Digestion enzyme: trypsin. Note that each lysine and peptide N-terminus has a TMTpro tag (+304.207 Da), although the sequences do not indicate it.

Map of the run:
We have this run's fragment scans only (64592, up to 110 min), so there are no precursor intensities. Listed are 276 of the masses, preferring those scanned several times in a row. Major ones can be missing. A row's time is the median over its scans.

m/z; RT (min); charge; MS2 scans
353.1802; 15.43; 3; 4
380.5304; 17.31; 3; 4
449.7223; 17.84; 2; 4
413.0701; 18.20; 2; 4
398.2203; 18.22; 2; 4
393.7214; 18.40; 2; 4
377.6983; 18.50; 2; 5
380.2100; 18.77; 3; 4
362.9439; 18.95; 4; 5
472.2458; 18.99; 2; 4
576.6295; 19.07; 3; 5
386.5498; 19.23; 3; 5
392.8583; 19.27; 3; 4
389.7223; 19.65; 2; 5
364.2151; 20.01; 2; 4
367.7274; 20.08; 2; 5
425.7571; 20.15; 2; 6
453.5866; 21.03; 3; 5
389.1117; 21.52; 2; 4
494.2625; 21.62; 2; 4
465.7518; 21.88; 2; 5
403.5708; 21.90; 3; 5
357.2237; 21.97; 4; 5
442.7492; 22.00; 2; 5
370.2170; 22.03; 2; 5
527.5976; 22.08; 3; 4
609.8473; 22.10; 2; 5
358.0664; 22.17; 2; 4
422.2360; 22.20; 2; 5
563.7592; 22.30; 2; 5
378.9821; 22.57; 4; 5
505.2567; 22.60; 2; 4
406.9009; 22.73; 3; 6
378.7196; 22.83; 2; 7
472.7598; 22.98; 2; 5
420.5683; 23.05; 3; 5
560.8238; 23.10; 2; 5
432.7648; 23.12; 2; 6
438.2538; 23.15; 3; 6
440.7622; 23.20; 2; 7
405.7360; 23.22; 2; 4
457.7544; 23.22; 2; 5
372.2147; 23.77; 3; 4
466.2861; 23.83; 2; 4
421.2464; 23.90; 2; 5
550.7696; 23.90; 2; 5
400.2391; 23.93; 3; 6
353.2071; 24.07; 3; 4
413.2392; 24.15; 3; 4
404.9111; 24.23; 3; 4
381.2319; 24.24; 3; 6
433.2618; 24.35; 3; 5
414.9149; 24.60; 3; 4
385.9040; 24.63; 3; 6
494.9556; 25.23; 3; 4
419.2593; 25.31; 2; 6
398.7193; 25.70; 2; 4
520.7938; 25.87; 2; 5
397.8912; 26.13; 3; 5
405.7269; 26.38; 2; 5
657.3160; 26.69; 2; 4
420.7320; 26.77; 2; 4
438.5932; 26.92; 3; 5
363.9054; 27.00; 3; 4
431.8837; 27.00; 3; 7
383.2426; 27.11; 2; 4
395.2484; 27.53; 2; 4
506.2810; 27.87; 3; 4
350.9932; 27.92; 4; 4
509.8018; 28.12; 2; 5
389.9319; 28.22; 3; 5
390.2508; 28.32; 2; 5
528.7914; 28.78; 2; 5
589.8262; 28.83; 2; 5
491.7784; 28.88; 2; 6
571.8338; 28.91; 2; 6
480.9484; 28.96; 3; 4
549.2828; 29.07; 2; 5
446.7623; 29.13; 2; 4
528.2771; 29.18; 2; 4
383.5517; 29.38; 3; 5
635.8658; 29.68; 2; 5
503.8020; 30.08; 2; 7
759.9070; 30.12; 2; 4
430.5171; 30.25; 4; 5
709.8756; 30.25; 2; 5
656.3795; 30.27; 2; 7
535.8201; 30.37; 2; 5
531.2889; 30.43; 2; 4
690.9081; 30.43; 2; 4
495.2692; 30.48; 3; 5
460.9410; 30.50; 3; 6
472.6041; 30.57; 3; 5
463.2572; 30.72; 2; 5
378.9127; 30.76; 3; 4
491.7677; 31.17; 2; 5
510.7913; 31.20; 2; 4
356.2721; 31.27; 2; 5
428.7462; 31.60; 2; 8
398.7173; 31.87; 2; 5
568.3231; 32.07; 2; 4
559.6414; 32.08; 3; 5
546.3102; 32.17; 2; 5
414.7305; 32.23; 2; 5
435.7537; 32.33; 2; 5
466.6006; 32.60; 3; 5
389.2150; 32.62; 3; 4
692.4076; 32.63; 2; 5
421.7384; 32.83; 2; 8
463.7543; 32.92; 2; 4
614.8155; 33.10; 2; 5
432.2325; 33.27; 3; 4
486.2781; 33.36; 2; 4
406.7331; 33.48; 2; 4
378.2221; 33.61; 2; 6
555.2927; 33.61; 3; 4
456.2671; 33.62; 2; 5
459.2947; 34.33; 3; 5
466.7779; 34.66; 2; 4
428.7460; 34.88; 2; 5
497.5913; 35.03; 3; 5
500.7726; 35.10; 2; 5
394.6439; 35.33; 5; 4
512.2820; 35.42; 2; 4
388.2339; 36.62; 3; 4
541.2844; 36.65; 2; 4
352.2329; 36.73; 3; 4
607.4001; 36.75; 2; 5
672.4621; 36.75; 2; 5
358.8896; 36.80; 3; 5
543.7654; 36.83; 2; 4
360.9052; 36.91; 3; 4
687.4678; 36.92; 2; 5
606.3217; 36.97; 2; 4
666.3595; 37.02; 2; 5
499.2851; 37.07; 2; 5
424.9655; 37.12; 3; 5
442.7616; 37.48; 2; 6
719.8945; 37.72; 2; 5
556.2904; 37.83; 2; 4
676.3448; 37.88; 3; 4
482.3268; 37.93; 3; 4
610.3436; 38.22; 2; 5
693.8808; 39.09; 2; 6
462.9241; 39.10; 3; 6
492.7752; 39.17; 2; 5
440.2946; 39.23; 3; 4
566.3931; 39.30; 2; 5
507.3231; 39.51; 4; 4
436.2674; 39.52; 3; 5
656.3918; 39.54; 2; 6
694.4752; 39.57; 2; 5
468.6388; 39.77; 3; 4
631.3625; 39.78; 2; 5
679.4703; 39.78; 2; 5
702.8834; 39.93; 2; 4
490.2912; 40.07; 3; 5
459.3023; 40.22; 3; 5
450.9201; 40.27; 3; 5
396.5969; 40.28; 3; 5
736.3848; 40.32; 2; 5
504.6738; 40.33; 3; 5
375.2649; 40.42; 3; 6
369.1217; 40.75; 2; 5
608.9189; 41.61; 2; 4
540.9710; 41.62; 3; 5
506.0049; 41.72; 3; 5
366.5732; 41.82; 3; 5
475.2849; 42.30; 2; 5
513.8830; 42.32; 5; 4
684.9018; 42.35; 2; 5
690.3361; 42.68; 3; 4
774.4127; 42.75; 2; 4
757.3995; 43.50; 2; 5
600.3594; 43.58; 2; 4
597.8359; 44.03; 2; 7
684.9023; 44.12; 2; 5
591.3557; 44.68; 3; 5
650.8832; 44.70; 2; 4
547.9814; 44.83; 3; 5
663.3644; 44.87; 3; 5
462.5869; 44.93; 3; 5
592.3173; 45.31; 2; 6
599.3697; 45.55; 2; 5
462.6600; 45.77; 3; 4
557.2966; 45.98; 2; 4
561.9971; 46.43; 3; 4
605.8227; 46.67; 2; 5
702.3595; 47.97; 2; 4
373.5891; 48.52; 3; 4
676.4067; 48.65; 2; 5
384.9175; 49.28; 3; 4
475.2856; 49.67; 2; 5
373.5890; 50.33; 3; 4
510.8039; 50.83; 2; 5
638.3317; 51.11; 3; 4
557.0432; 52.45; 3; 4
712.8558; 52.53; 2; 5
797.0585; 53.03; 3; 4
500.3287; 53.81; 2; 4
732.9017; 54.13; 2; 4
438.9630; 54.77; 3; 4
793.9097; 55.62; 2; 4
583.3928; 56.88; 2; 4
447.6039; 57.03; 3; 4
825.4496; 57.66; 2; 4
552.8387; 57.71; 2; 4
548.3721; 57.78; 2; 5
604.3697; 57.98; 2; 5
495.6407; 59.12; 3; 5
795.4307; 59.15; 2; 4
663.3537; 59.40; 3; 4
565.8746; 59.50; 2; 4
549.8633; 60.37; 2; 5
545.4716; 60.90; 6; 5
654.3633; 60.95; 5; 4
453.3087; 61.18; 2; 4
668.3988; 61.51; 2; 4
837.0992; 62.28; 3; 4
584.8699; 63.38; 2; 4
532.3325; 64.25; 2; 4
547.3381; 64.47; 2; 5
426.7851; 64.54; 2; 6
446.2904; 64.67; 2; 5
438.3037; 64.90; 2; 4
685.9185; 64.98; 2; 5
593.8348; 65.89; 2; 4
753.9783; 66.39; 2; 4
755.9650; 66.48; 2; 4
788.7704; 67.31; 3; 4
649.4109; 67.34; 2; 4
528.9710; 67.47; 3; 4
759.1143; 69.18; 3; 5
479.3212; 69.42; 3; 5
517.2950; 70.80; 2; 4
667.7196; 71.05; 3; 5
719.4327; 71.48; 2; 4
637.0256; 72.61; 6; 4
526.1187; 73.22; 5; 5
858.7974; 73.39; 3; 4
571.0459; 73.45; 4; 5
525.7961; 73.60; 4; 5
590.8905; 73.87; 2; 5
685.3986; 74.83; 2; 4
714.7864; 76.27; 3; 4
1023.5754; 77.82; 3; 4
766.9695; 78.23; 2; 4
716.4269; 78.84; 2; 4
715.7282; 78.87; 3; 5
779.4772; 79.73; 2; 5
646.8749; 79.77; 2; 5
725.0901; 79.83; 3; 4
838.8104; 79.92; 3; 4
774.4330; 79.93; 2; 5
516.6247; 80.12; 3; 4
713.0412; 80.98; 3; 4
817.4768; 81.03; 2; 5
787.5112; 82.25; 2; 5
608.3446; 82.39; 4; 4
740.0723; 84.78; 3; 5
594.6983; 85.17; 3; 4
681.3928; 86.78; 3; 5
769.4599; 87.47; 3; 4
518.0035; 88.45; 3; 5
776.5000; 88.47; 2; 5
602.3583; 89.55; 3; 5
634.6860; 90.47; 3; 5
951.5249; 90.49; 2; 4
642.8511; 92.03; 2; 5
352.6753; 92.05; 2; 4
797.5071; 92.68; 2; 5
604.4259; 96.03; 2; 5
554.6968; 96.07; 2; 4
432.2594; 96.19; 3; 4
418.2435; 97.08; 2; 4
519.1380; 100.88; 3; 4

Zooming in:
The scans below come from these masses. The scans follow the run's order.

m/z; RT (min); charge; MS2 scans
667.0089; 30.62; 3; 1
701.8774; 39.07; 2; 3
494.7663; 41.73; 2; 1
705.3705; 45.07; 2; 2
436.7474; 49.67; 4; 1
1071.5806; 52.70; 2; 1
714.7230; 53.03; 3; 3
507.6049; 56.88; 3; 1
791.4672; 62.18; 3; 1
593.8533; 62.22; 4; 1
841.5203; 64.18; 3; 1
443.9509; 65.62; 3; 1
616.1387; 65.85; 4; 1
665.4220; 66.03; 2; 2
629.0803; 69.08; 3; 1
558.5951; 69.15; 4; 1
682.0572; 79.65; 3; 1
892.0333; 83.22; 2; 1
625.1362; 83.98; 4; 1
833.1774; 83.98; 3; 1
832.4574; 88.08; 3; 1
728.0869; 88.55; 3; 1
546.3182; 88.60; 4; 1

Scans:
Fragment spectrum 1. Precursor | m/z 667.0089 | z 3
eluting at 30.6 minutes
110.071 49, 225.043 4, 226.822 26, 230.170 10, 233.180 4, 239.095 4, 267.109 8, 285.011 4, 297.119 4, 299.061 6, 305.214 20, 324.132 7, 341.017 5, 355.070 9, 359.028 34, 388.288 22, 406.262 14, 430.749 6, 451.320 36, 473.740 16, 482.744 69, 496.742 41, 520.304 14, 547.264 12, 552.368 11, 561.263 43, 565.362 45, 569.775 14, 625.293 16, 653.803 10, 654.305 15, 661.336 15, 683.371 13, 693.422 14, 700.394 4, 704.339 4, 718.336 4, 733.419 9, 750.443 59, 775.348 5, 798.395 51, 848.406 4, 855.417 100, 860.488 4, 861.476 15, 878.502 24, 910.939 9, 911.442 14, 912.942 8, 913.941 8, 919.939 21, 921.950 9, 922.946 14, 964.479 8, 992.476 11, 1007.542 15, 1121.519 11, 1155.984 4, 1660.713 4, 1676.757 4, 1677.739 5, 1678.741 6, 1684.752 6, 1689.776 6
Best candidate: TNYDGHEQGQNK
Reliability: confident
Fragment assignments:
* 451.320 = y1 +K
* 565.362 = y2 +N
* 693.422 = y3 +Q
* 750.443 = y4 +G
* 878.502 = y5 +Q
* 1007.542 = y6 +E
* 406.262 = b1 +T
* 520.304 = b2 +N
* 683.371 = b3 +Y
* 798.395 = b4 +D
* 855.417 = b5 +G
* 992.476 = b6 +H
* 496.742 = b6++
* 1121.519 = b7 +E
* 561.263 = b7++
* 625.293 = b8++ +Q
* 653.803 = b9++ +G
* 733.419 = y4-NH3
* 861.476 = y5-NH3
* 964.479 = a6
* 661.336 = p-NH3+++
* 267.109 = internal HE
* 324.132 = internal GHE
* 110.071 = immonium H
* 305.214 = intact tag
* 654.305 = b9++ isotope

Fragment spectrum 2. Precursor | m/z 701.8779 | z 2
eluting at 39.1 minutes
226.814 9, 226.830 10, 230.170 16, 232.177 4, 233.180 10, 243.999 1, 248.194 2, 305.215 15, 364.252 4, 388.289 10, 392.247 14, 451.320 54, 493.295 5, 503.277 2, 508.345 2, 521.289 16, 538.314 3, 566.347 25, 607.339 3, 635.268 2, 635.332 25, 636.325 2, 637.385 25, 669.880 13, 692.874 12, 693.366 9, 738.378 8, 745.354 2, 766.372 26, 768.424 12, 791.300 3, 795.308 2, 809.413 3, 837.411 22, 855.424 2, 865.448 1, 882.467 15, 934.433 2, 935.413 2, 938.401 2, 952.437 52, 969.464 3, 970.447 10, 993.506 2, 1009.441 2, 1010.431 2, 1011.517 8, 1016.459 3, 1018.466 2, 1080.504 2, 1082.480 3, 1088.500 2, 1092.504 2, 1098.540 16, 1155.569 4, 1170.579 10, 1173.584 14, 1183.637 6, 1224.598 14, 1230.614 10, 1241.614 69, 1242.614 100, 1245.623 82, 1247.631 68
Best candidate: SENMADK
Reliability: confident
Fragment assignments:
* 451.320 = y1 +K
* 566.347 = y2 +D
* 637.385 = y3 +A
* 768.424 = y4 +M
* 882.467 = y5 +N
* 1011.517 = y6 +E
* 392.247 = b1 +S
* 521.289 = b2 +E
* 635.332 = b3 +N
* 766.372 = b4 +M
* 837.411 = b5 +A
* 952.437 = b6 +D
* 865.448 = y5-NH3
* 993.506 = y6-H2O
* 503.277 = b2-H2O
* 934.433 = b6-H2O
* 935.413 = b6-NH3
* 364.252 = a1
* 493.295 = a2
* 607.339 = a3
* 738.378 = a4
* 809.413 = a5
* 692.874 = p-H2O++
* 693.366 = p-NH3++
* 305.215 = intact tag

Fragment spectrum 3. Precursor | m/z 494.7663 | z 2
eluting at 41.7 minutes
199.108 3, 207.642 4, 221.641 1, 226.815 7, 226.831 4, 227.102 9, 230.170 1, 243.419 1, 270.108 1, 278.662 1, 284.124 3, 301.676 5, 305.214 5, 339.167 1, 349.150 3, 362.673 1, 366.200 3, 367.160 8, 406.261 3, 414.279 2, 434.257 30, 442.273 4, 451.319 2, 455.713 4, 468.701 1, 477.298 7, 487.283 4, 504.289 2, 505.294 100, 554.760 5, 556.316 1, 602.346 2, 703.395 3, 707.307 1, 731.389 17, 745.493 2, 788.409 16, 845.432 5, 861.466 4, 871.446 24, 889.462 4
Best candidate: no peptide assigned

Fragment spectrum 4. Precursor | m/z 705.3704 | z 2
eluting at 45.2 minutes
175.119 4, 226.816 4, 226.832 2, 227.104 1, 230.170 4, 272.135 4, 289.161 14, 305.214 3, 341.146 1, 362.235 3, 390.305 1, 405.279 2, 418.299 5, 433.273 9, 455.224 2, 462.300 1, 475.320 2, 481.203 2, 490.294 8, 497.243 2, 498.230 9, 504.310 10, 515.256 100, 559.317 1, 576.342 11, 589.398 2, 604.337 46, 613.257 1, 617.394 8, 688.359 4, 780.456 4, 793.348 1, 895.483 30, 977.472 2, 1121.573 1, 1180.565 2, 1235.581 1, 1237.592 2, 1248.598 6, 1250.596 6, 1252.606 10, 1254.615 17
Best candidate: QAIYDPENR
Reliability: confident
Fragment assignments:
* 175.119 = y1 +R
* 289.161 = y2 +N
* 515.256 = y4 +PE
* 793.348 = y6 +YD
* 977.472 = y8 +AI
* 433.273 = b1 +Q
* 504.310 = b2 +A
* 617.394 = b3 +I
* 780.456 = b4 +Y
* 895.483 = b5 +D
* 1121.573 = b7 +PE
* 272.135 = y2-NH3
* 497.243 = y4-H2O
* 498.230 = y4-NH3
* 613.257 = y5-NH3
* 405.279 = a1
* 589.398 = a3
* 227.104 = internal PE
* 341.146 = internal PEN
* 305.214 = intact tag

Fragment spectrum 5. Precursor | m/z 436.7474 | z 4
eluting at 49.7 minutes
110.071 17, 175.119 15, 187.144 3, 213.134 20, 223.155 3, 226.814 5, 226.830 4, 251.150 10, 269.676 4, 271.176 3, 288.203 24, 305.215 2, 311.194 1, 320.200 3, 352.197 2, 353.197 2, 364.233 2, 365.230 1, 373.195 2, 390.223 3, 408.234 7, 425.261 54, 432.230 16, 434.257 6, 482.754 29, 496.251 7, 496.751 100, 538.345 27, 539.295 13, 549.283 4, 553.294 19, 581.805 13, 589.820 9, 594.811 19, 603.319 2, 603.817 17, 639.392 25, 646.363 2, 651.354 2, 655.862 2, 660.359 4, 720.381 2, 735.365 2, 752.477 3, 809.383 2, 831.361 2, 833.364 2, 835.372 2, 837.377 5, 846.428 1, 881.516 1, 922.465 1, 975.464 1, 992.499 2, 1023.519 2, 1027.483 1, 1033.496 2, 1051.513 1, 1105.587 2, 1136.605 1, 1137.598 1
Best candidate: EDRGTEITLHLR
Reliability: confident
Fragment assignments:
* 175.119 = y1 +R
* 288.203 = y2 +L
* 425.261 = y3 +H
* 213.134 = y3++
* 538.345 = y4 +L
* 269.676 = y4++
* 639.392 = y5 +T
* 320.200 = y5++
* 752.477 = y6 +I
* 881.516 = y7 +E
* 655.862 = y11++
* 434.257 = b1 +E
* 549.283 = b2 +D
* 353.197 = b3++ +R
* 432.230 = b5++ +GT
* 992.499 = b6 +E
* 496.751 = b6++
* 1105.587 = b7 +I
* 553.294 = b7++
* 603.817 = b8++ +T
* 660.359 = b9++ +L
* 271.176 = y2-NH3
* 408.234 = y3-NH3
* 311.194 = y5-H2O++
* 373.195 = b4-NH3++
* 846.428 = b5-NH3
* 975.464 = b6-NH3
* 594.811 = b8-H2O++
* 651.354 = b9-H2O++
* 720.381 = b10-NH3++
* 223.155 = internal LH-CO
* 251.150 = internal LH
* 352.197 = internal TLH
* 364.233 = internal LHL
* 110.071 = immonium H
* 305.215 = intact tag

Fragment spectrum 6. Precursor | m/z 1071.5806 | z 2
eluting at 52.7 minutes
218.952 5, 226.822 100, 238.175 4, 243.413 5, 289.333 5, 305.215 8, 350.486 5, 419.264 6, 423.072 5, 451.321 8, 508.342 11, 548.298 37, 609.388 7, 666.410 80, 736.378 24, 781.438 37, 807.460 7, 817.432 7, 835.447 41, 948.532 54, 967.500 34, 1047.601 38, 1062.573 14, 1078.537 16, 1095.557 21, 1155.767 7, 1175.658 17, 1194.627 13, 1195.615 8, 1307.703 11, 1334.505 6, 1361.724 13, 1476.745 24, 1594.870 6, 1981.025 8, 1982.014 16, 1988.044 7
Best candidate: GADSTVLVQGEN(deam)GTGK
Reliability: confident
Fragment assignments:
* 451.321 = y1 +K
* 508.342 = y2 +G
* 609.388 = y3 +T
* 666.410 = y4 +G
* 781.438 = y5 +N(deam)
* 967.500 = y7 +GE
* 1095.557 = y8 +Q
* 1194.627 = y9 +V
* 1307.703 = y10 +L
* 1594.870 = y13 +STV
* 548.298 = b3 +GAD
* 736.378 = b5 +ST
* 835.447 = b6 +V
* 948.532 = b7 +L
* 1047.601 = b8 +V
* 1175.658 = b9 +Q
* 1361.724 = b11 +GE
* 1476.745 = b12 +N(deam)
* 1078.537 = y8-NH3
* 817.432 = b6-H2O
* 1062.573 = p-H2O++
* 305.215 = intact tag

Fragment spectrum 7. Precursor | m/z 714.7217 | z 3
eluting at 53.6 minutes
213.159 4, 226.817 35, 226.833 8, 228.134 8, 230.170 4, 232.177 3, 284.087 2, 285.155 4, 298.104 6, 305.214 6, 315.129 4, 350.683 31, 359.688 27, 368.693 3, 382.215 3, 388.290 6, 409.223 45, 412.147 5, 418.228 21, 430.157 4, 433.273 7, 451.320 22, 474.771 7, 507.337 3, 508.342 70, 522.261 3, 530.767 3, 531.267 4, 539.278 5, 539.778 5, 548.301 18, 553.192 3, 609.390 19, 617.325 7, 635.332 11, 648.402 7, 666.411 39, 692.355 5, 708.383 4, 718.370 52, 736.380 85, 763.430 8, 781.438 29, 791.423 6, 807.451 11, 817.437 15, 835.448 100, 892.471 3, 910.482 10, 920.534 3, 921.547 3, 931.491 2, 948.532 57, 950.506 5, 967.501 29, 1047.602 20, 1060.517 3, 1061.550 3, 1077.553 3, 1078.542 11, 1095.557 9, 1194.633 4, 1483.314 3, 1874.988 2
The same neutral mass as scan 6, at another charge. Recurring here: scan 6's y1, y2, y3, y4, y5, y7, y8 and y9.
Best candidate: GADSTVLVQGEN(deam)GTGK
Reliability: confident
Fragment assignments:
* 451.320 = y1 +K
* 508.342 = y2 +G
* 609.390 = y3 +T
* 666.411 = y4 +G
* 781.438 = y5 +N(deam)
* 910.482 = y6 +E
* 967.501 = y7 +G
* 1095.557 = y8 +Q
* 1194.633 = y9 +V
* 433.273 = b2 +GA
* 548.301 = b3 +D
* 635.332 = b4 +S
* 736.380 = b5 +T
* 835.448 = b6 +V
* 948.532 = b7 +L
* 1047.602 = b8 +V
* 648.402 = y4-H2O
* 763.430 = y5-H2O
* 382.215 = y5-H2O++
* 892.471 = y6-H2O
* 1077.553 = y8-H2O
* 1078.542 = y8-NH3
* 539.278 = y8-H2O++
* 617.325 = b4-H2O
* 718.370 = b5-H2O
* 817.437 = b6-H2O
* 708.383 = a5
* 807.451 = a6
* 920.534 = a7
* 213.159 = internal VL
* 228.134 = internal VQ
* 285.155 = internal VQG
* 315.129 = internal QGE
* 430.157 = internal QGEN(deam)
* 305.214 = intact tag
* 539.778 = y8-H2O++ isotope

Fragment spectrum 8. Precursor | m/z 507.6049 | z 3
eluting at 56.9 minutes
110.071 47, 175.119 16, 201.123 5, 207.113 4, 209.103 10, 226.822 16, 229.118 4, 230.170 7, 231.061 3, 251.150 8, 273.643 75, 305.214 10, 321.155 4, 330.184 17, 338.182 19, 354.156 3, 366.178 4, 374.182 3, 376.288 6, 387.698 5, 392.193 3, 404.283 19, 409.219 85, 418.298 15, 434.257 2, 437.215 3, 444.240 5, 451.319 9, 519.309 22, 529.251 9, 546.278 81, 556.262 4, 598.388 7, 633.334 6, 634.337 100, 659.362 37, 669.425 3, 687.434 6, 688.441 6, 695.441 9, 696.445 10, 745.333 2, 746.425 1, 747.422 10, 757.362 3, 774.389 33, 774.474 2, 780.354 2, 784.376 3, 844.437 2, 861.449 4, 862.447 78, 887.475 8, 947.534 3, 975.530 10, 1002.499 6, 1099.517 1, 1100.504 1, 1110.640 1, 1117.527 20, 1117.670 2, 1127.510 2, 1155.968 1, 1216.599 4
Best candidate: VDDLDIHAYR
Reliability: confident
Fragment assignments:
* 175.119 = y1 +R
* 338.182 = y2 +Y
* 409.219 = y3 +A
* 546.278 = y4 +H
* 273.643 = y4++
* 659.362 = y5 +I
* 330.184 = y5++
* 774.389 = y6 +D
* 387.698 = y6++
* 887.475 = y7 +L
* 444.240 = y7++
* 1002.499 = y8 +D
* 1117.527 = y9 +D
* 404.283 = b1 +V
* 519.309 = b2 +D
* 634.337 = b3 +D
* 747.422 = b4 +L
* 862.447 = b5 +D
* 975.530 = b6 +I
* 321.155 = y2-NH3
* 392.193 = y3-NH3
* 529.251 = y4-NH3
* 757.362 = y6-NH3
* 1099.517 = y9-H2O
* 1100.504 = y9-NH3
* 844.437 = b5-H2O
* 376.288 = a1
* 947.534 = a6
* 201.123 = internal DL-CO
* 209.103 = internal HA
* 229.118 = internal DL
* 231.061 = internal DD
* 251.150 = internal IH
* 366.178 = internal DIH
* 437.215 = internal DIHA
* 110.071 = immonium H
* 305.214 = intact tag

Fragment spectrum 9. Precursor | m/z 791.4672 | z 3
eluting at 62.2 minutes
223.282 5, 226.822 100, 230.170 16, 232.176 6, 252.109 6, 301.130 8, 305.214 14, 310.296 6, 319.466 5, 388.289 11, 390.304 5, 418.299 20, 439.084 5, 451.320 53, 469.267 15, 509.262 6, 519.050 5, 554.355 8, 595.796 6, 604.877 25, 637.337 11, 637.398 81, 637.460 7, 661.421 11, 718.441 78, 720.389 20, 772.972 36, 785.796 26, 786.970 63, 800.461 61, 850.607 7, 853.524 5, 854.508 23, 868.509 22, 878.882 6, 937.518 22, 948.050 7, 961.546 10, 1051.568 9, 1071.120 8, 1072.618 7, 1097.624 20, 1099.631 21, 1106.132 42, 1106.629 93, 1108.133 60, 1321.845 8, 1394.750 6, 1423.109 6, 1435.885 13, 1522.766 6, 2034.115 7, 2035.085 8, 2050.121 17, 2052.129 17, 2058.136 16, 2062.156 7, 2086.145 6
Best candidate: IKQETLNHYWK
Reliability: confident
Fragment assignments:
* 451.320 = y1 +K
* 637.398 = y2 +W
* 800.461 = y3 +Y
* 937.518 = y4 +H
* 469.267 = y4++
* 1051.568 = y5 +N
* 1394.750 = y8 +ETL
* 418.299 = b1 +I
* 850.607 = b2 +K
* 554.355 = b4++ +QE
* 604.877 = b5++ +T
* 1321.845 = b6 +L
* 661.421 = b6++
* 1435.885 = b7 +N
* 718.441 = b7++
* 786.970 = b8++ +H
* 868.509 = b9++ +Y
* 961.546 = b10++ +W
* 390.304 = a1
* 785.796 = p-NH3+++
* 252.109 = internal NH
* 301.130 = internal HY
* 305.214 = intact tag

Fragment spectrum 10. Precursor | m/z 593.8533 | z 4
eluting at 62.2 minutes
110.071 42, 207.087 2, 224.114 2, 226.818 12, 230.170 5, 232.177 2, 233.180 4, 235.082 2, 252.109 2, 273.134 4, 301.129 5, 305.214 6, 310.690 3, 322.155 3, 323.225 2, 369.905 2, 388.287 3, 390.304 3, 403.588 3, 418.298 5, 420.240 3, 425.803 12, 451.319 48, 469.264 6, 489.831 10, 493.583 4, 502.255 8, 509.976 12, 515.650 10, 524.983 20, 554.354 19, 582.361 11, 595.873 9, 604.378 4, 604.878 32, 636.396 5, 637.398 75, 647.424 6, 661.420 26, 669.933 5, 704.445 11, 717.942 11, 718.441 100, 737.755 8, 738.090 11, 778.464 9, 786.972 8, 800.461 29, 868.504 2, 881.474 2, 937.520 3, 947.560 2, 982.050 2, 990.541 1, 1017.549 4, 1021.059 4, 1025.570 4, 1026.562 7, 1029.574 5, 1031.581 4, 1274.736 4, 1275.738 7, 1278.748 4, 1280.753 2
Same neutral mass as scan 9, at another charge and at about the same time. Shared peaks include scan 9's b7++, b8++, b9++, y1, y2, y3, y4 and y4++.
Best candidate: IKQETLNHYWK
Reliability: confident
Fragment assignments:
* 451.319 = y1 +K
* 637.398 = y2 +W
* 800.461 = y3 +Y
* 937.520 = y4 +H
* 469.264 = y4++
* 418.298 = b1 +I
* 425.803 = b2++ +K
* 489.831 = b3++ +Q
* 554.354 = b4++ +E
* 604.878 = b5++ +T
* 661.420 = b6++ +L
* 718.441 = b7++ +N
* 786.972 = b8++ +H
* 524.983 = b8+++
* 868.504 = b9++ +Y
* 310.690 = y2-NH3++
* 595.873 = b5-H2O++
* 778.464 = b8-NH3++
* 390.304 = a1
* 224.114 = internal NH-CO
* 252.109 = internal NH
* 273.134 = internal HY-CO
* 301.129 = internal HY
* 110.071 = immonium H
* 305.214 = intact tag

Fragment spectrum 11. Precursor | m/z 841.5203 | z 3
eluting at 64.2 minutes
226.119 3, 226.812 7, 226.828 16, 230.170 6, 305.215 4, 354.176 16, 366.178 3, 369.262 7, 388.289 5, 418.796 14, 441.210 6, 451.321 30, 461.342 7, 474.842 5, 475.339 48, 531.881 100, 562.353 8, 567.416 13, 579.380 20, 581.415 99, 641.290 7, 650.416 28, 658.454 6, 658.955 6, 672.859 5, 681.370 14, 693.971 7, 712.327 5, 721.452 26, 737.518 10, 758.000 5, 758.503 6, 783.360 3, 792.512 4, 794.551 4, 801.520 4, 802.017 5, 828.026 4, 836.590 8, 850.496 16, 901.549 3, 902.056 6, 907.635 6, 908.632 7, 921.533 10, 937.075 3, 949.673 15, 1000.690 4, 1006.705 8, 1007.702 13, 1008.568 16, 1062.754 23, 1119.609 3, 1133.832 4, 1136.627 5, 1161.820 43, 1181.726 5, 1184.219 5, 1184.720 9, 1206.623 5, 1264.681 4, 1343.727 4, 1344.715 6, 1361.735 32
Best candidate: KVILVPGAQSAEAAQK
Reliability: confident
Fragment assignments:
* 451.321 = y1 +K
* 579.380 = y2 +Q
* 650.416 = y3 +A
* 721.452 = y4 +A
* 850.496 = y5 +E
* 921.533 = y6 +A
* 1008.568 = y7 +S
* 1136.627 = y8 +Q
* 1264.681 = y10 +GA
* 1361.735 = y11 +P
* 681.370 = y11++
* 737.518 = b1 +K
* 369.262 = b1++
* 836.590 = b2 +V
* 418.796 = b2++
* 949.673 = b3 +I
* 475.339 = b3++
* 1062.754 = b4 +L
* 531.881 = b4++
* 1161.820 = b5 +V
* 581.415 = b5++
* 658.454 = b7++ +PG
* 693.971 = b8++ +A
* 758.000 = b9++ +Q
* 801.520 = b10++ +S
* 901.549 = b12++ +AE
* 937.075 = b13++ +A
* 562.353 = y2-NH3
* 1343.727 = y11-H2O
* 1344.715 = y11-NH3
* 672.859 = y11-NH3++
* 792.512 = b10-H2O++
* 828.026 = b11-H2O++
* 1133.832 = a5
* 226.119 = internal PGA
* 354.176 = internal PGAQ
* 441.210 = internal PGAQS
* 305.215 = intact tag
* 658.955 = b7++ isotope
* 758.503 = b9++ isotope
* 802.017 = b10++ isotope
* 902.056 = b12++ isotope

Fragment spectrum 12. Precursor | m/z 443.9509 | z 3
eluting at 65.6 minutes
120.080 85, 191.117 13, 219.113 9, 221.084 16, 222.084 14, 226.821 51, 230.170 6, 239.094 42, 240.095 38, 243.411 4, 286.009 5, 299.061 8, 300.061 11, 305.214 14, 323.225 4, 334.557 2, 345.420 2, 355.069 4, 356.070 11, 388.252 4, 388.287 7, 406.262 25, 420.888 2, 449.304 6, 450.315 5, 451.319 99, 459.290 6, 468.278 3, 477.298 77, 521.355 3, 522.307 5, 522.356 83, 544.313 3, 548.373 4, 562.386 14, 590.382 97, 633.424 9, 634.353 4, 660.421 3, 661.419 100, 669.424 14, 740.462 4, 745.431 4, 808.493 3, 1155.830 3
Best candidate: TALAFAK
Reliability: confident
Fragment assignments:
* 451.319 = y1 +K
* 522.356 = y2 +A
* 669.424 = y3 +F
* 740.462 = y4 +A
* 406.262 = b1 +T
* 477.298 = b2 +A
* 590.382 = b3 +L
* 661.419 = b4 +A
* 808.493 = b5 +F
* 459.290 = b2-H2O
* 449.304 = a2
* 562.386 = a3
* 633.424 = a4
* 191.117 = internal AF-CO
* 219.113 = internal AF
* 120.080 = immonium F
* 305.214 = intact tag

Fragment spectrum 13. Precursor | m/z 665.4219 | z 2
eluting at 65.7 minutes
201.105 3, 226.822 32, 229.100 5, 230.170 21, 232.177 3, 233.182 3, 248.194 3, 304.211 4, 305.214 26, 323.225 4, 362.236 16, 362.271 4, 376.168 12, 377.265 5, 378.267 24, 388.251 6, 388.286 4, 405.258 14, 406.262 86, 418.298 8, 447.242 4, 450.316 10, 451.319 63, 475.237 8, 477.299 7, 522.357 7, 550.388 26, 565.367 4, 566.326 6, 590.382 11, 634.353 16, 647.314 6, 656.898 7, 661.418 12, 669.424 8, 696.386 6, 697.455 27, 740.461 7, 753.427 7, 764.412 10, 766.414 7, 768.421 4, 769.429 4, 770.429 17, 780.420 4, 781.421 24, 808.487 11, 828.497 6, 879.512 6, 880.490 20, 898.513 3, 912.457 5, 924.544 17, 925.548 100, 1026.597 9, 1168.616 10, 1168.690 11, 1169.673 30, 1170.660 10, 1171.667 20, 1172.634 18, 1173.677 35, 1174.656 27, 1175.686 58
The same neutral mass as scan 12, in a different charge state and at about the same time. Recurring here: scan 12's b2, b3, b4, b5, y1, y2, y3 and y4.
Best candidate: TALAFAK
Reliability: confident
Fragment assignments:
* 451.319 = y1 +K
* 522.357 = y2 +A
* 669.424 = y3 +F
* 740.461 = y4 +A
* 406.262 = b1 +T
* 477.299 = b2 +A
* 590.382 = b3 +L
* 661.418 = b4 +A
* 808.487 = b5 +F
* 378.267 = a1
* 305.214 = intact tag

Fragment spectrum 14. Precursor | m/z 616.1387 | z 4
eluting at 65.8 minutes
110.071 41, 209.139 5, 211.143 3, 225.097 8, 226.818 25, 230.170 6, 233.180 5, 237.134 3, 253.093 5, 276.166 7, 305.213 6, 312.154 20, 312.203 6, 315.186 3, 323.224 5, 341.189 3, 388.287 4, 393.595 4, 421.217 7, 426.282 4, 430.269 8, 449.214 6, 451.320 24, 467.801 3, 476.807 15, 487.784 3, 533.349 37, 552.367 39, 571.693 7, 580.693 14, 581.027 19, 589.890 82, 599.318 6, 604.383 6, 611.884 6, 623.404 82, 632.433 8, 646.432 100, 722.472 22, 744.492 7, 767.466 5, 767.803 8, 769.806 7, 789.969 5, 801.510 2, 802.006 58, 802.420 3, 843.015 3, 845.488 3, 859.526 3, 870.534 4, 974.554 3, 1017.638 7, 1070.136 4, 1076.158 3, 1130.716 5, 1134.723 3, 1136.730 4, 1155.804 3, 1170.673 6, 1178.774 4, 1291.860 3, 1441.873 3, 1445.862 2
Best candidate: NKTILLPVDHVATK
Reliability: confident
Fragment assignments:
* 451.320 = y1 +K
* 552.367 = y2 +T
* 623.404 = y3 +A
* 312.203 = y3++
* 722.472 = y4 +V
* 859.526 = y5 +H
* 430.269 = y5++
* 974.554 = y6 +D
* 487.784 = y6++
* 1170.673 = y8 +PV
* 426.282 = b2++ +NK
* 476.807 = b3++ +T
* 533.349 = b4++ +I
* 1178.774 = b5 +L
* 589.890 = b5++
* 1291.860 = b6 +L
* 646.432 = b6++
* 744.492 = b8++ +PV
* 802.006 = b9++ +D
* 870.534 = b10++ +H
* 580.693 = b10+++
* 467.801 = b3-H2O++
* 611.884 = p-NH3++++
* 209.139 = internal HV-CO
* 211.143 = internal LP
* 225.097 = internal DH-CO
* 237.134 = internal HV
* 253.093 = internal DH
* 312.154 = internal PVD
* 449.214 = internal PVDH
* 110.071 = immonium H
* 305.213 = intact tag
* 581.027 = b10+++ isotope

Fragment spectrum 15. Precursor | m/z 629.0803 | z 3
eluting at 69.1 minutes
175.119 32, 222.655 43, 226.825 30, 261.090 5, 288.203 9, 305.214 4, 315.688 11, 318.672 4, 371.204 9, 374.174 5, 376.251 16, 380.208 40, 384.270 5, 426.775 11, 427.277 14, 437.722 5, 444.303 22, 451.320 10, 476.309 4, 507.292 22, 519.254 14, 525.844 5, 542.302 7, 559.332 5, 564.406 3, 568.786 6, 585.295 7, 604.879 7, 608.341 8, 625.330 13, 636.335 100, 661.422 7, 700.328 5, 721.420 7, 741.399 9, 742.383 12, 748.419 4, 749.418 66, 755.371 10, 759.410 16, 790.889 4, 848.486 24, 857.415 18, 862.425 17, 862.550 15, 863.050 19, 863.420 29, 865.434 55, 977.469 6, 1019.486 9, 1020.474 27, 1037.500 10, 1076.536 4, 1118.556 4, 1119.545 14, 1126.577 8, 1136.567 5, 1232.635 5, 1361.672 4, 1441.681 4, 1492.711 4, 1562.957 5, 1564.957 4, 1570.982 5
Best candidate: KDVVTGLIK
Reliability: likely
Fragment assignments:
* 451.320 = y1 +K
* 564.406 = y2 +I
* 426.775 = b2++ +KD
* 476.309 = b3++ +V
* 525.844 = b4++ +V
* 604.879 = b6++ +TG
* 661.422 = b7++ +L
* 305.214 = intact tag
Probable co-eluting peptide: AMEIVYDEADLRR (3+, m/z 629.00): y1 175.119, y3 444.303, b2 507.292, y4 559.332, b3 636.335, b4 749.418, y6 759.410, b5 848.486, y8 1037.500, b7 1126.577, y9 1136.567, b10 1441.681

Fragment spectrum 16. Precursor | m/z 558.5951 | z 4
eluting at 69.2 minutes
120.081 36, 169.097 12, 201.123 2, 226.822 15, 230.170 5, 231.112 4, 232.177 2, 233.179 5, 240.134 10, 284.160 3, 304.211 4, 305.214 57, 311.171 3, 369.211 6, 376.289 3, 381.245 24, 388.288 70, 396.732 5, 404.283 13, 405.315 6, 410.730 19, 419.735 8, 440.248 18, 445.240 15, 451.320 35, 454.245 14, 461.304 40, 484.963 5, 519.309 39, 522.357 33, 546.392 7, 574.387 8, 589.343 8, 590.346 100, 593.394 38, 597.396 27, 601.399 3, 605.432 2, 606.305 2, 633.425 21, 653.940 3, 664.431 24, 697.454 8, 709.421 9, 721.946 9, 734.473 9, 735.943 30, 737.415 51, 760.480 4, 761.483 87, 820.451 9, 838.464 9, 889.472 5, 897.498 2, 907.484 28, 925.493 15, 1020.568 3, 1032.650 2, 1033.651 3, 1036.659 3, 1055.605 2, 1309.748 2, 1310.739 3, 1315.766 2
Best candidate: VDAFTSIKPAAAK
Reliability: confident
Fragment assignments:
* 451.320 = y1 +K
* 522.357 = y2 +A
* 593.394 = y3 +A
* 664.431 = y4 +A
* 761.483 = y5 +P
* 381.245 = y5++
* 597.396 = y6++ +K
* 653.940 = y7++ +I
* 697.454 = y8++ +S
* 404.283 = b1 +V
* 519.309 = b2 +D
* 590.346 = b3 +A
* 737.415 = b4 +F
* 838.464 = b5 +T
* 925.493 = b6 +S
* 735.943 = b8++ +IK
* 820.451 = b5-H2O
* 907.484 = b6-H2O
* 1020.568 = b7-H2O
* 376.289 = a1
* 709.421 = a4
* 897.498 = a6
* 169.097 = internal PA
* 201.123 = internal SI
* 240.134 = internal PAA
* 311.171 = internal PAAA
* 546.392 = internal IK
* 601.399 = internal KPA
* 633.425 = internal SIK
* 734.473 = internal TSIK
* 120.081 = immonium F
* 305.214 = intact tag

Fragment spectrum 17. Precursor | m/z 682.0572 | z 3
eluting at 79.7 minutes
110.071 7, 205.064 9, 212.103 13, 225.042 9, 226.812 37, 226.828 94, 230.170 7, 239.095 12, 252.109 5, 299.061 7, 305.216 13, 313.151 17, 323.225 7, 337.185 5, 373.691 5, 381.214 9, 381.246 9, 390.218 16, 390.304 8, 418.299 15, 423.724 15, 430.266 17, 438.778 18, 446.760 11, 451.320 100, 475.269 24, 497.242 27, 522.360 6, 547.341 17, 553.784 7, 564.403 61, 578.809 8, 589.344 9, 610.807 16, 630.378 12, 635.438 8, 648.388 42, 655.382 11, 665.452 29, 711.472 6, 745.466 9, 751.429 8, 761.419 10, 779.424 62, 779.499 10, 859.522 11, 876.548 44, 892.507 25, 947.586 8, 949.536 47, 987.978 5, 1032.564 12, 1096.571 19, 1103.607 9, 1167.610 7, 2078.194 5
Best candidate: FHQEM(ox)LNLFLK
Reliability: probable
Fragment assignments:
* 451.320 = y1 +K
* 564.403 = y2 +L
* 711.472 = y3 +F
* 589.344 = b2 +FH
* 423.724 = b4++ +QE
* 497.242 = b5++ +M(ox)
* 553.784 = b6++ +L
* 610.807 = b7++ +N
* 655.382 = y8-H2O++
* 110.071 = immonium H
* 305.216 = intact tag
Probable co-eluting peptide: IETMLGM(ox)APNTLK (3+, m/z 681.72): b2 547.341, b3 648.388, y3 665.452, b4 779.424, y4 779.499, y5 876.548, b5 892.507, y6 947.586, b6 949.536, b7 1096.571, b8 1167.610

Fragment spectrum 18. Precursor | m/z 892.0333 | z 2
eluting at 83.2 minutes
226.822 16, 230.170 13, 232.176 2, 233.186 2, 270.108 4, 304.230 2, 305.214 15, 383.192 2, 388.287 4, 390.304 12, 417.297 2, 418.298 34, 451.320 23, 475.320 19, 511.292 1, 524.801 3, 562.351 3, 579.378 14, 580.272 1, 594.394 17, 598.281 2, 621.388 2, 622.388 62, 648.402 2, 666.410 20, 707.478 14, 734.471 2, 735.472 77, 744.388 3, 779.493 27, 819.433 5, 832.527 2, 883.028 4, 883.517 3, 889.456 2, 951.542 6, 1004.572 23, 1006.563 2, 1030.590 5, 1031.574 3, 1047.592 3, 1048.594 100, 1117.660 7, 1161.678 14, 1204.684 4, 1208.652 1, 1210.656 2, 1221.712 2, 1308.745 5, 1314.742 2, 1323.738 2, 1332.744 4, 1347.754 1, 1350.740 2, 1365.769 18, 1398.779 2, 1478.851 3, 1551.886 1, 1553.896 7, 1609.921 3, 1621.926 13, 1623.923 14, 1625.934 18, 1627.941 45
Best candidate: LGFLPGDLSQK
Reliability: confident
Fragment assignments:
* 451.320 = y1 +K
* 579.378 = y2 +Q
* 666.410 = y3 +S
* 779.493 = y4 +L
* 951.542 = y6 +GD
* 1048.594 = y7 +P
* 524.801 = y7++
* 1161.678 = y8 +L
* 1308.745 = y9 +F
* 1365.769 = y10 +G
* 418.298 = b1 +L
* 475.320 = b2 +G
* 622.388 = b3 +F
* 735.472 = b4 +L
* 832.527 = b5 +P
* 1004.572 = b7 +GD
* 1117.660 = b8 +L
* 1204.684 = b9 +S
* 1332.744 = b10 +Q
* 562.351 = y2-NH3
* 648.402 = y3-H2O
* 1030.590 = y7-H2O
* 1031.574 = y7-NH3
* 1347.754 = y10-H2O
* 1314.742 = b10-H2O
* 390.304 = a1
* 594.394 = a3
* 707.478 = a4
* 883.028 = p-H2O++
* 883.517 = p-NH3++
* 270.108 = internal PGD
* 383.192 = internal LPGD
* 598.281 = internal PGDLSQ
* 305.214 = intact tag

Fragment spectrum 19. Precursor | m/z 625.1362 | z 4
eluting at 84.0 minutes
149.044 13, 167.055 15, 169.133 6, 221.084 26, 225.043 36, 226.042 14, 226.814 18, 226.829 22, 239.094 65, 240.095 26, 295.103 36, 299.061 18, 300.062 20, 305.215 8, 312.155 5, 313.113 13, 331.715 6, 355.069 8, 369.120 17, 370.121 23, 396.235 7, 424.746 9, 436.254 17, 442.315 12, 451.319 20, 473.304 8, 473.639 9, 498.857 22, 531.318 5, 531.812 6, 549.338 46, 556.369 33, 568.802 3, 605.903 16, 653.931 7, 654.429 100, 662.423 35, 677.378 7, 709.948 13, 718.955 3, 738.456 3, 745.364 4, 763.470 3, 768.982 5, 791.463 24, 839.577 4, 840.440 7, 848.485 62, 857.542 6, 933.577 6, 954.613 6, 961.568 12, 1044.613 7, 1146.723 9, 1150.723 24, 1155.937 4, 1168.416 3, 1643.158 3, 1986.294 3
Best candidate: MLIEGLTQPVDLKK
Reliability: confident
Fragment assignments:
* 451.319 = y1 +K
* 442.315 = y2++ +K
* 498.857 = y3++ +L
* 556.369 = y4++ +D
* 605.903 = y5++ +V
* 654.429 = y6++ +P
* 768.982 = y8++ +TQ
* 436.254 = b1 +M
* 549.338 = b2 +L
* 662.423 = b3 +I
* 791.463 = b4 +E
* 848.485 = b5 +G
* 961.568 = b6 +L
* 709.948 = y7-NH3++
* 1044.613 = b7-H2O
* 763.470 = a4
* 933.577 = a6
* 312.155 = internal PVD
* 857.542 = internal PVDLK
* 305.215 = intact tag

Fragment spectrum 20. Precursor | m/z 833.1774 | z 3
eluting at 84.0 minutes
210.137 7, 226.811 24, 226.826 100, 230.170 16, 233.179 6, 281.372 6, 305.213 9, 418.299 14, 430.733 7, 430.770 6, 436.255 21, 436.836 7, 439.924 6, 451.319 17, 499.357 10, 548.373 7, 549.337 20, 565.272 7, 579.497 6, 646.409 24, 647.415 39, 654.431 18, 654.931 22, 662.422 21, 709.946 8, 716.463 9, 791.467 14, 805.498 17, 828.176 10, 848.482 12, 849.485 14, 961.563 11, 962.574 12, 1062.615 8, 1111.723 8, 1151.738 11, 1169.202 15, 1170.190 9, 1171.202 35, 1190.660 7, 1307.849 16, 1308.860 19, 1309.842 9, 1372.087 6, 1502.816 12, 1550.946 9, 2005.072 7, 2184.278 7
Same neutral mass as scan 19, in a different charge state and at about the same time. Recurring here: scan 19's b1, b2, b3, b4, b5, b6, y1 and y6++.
Best candidate: MLIEGLTQPVDLKK
Reliability: confident
Fragment assignments:
* 451.319 = y1 +K
* 1111.723 = y4 +DLK
* 1307.849 = y6 +PV
* 654.431 = y6++
* 436.255 = b1 +M
* 549.337 = b2 +L
* 662.422 = b3 +I
* 791.467 = b4 +E
* 848.482 = b5 +G
* 961.563 = b6 +L
* 1062.615 = b7 +T
* 1190.660 = b8 +Q
* 709.946 = y7-NH3++
* 305.213 = intact tag
* 654.931 = y6++ isotope
* 962.574 = b6 isotope
* 1308.860 = y6 isotope

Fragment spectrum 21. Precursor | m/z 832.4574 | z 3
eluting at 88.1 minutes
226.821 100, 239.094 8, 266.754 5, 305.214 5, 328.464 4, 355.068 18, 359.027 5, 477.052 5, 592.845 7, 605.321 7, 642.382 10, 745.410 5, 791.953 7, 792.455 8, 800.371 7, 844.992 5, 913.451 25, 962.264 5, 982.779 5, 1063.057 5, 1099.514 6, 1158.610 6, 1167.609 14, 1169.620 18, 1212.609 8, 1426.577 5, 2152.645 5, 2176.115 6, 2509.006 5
Best candidate: GAGDKFVIADLPFMSYR
Reliability: probable
Fragment assignments:
* 800.371 = y6
* 913.451 = y7 +L
* 1099.514 = y9 +AD
* 1212.609 = y10 +I
* 605.321 = b4
* 592.845 = b6++ +KF
* 642.382 = b7++ +V
* 791.953 = b10++ +IAD
* 305.214 = intact tag
* 792.455 = b10++ isotope

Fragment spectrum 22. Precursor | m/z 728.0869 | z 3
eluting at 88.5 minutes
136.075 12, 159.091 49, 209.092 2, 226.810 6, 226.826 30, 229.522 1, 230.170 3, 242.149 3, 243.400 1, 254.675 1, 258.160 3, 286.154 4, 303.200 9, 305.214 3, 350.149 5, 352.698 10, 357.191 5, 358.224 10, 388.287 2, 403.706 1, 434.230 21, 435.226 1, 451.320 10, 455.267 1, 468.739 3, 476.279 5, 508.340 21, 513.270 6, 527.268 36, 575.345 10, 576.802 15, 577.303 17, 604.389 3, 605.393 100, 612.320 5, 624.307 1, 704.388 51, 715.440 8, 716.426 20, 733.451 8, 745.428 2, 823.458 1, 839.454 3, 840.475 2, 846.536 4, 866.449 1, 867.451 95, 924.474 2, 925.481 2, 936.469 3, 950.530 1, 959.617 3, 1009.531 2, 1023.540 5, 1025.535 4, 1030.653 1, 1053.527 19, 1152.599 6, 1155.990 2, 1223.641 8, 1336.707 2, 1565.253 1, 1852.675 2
Best candidate: GNVEYWVALIQPGK
Reliability: confident
Fragment assignments:
* 451.320 = y1 +K
* 508.340 = y2 +G
* 254.675 = y2++
* 605.393 = y3 +P
* 303.200 = y3++
* 733.451 = y4 +Q
* 846.536 = y5 +I
* 959.617 = y6 +L
* 1030.653 = y7 +A
* 476.279 = b2 +GN
* 575.345 = b3 +V
* 704.388 = b4 +E
* 867.451 = b5 +Y
* 1053.527 = b6 +W
* 1152.599 = b7 +V
* 1223.641 = b8 +A
* 1336.707 = b9 +L
* 715.440 = y4-H2O
* 716.426 = y4-NH3
* 839.454 = a5
* 1025.535 = a6
* 242.149 = internal IQ
* 258.160 = internal WV-CO
* 286.154 = internal WV
* 350.149 = internal YW
* 357.191 = internal WVA
* 136.075 = immonium Y
* 159.091 = immonium W
* 305.214 = intact tag

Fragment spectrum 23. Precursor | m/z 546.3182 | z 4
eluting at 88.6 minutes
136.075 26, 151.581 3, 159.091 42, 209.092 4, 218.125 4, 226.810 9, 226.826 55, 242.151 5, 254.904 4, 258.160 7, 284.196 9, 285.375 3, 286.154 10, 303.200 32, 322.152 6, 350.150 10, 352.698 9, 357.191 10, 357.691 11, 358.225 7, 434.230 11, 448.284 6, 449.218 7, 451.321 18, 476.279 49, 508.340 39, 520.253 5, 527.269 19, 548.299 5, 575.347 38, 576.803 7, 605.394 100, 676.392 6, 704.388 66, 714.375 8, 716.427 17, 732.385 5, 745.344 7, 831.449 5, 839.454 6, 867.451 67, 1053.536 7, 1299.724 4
The same neutral mass as scan 22, in a different charge state and at about the same time. Shared peaks include that scan's b3, b4, b5, b6, y1, y2, y3 and y3++.
Best candidate: GNVEYWVALIQPGK
Reliability: confident
Fragment assignments:
* 451.321 = y1 +K
* 508.340 = y2 +G
* 605.394 = y3 +P
* 303.200 = y3++
* 476.279 = b2 +GN
* 575.347 = b3 +V
* 704.388 = b4 +E
* 867.451 = b5 +Y
* 1053.536 = b6 +W
* 716.427 = y4-NH3
* 448.284 = a2
* 676.392 = a4
* 839.454 = a5
* 242.151 = internal IQ
* 258.160 = internal WV-CO
* 284.196 = internal VAL
* 286.154 = internal WV
* 322.152 = internal YW-CO
* 350.150 = internal YW
* 357.191 = internal WVA
* 449.218 = internal YWV
* 520.253 = internal YWVA
* 136.075 = immonium Y
* 159.091 = immonium W

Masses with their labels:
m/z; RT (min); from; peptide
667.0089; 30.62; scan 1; TNYDGHEQGQNK
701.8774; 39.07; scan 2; SENMADK
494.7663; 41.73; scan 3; no label
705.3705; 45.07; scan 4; QAIYDPENR
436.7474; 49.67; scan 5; EDRGTEITLHLR
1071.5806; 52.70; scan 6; GADSTVLVQGEN(deam)GTGK
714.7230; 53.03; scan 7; GADSTVLVQGEN(deam)GTGK
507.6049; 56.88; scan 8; VDDLDIHAYR
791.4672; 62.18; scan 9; IKQETLNHYWK
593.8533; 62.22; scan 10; IKQETLNHYWK
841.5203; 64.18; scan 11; KVILVPGAQSAEAAQK
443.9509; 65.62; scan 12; TALAFAK
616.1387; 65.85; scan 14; NKTILLPVDHVATK
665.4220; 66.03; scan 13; TALAFAK
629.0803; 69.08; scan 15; KDVVTGLIK (uncertain)
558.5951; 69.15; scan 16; VDAFTSIKPAAAK
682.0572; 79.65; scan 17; FHQEM(ox)LNLFLK
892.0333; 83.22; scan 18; LGFLPGDLSQK
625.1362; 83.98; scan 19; MLIEGLTQPVDLKK
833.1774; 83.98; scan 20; MLIEGLTQPVDLKK
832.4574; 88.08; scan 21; GAGDKFVIADLPFMSYR
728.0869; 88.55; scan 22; GNVEYWVALIQPGK
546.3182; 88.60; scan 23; GNVEYWVALIQPGK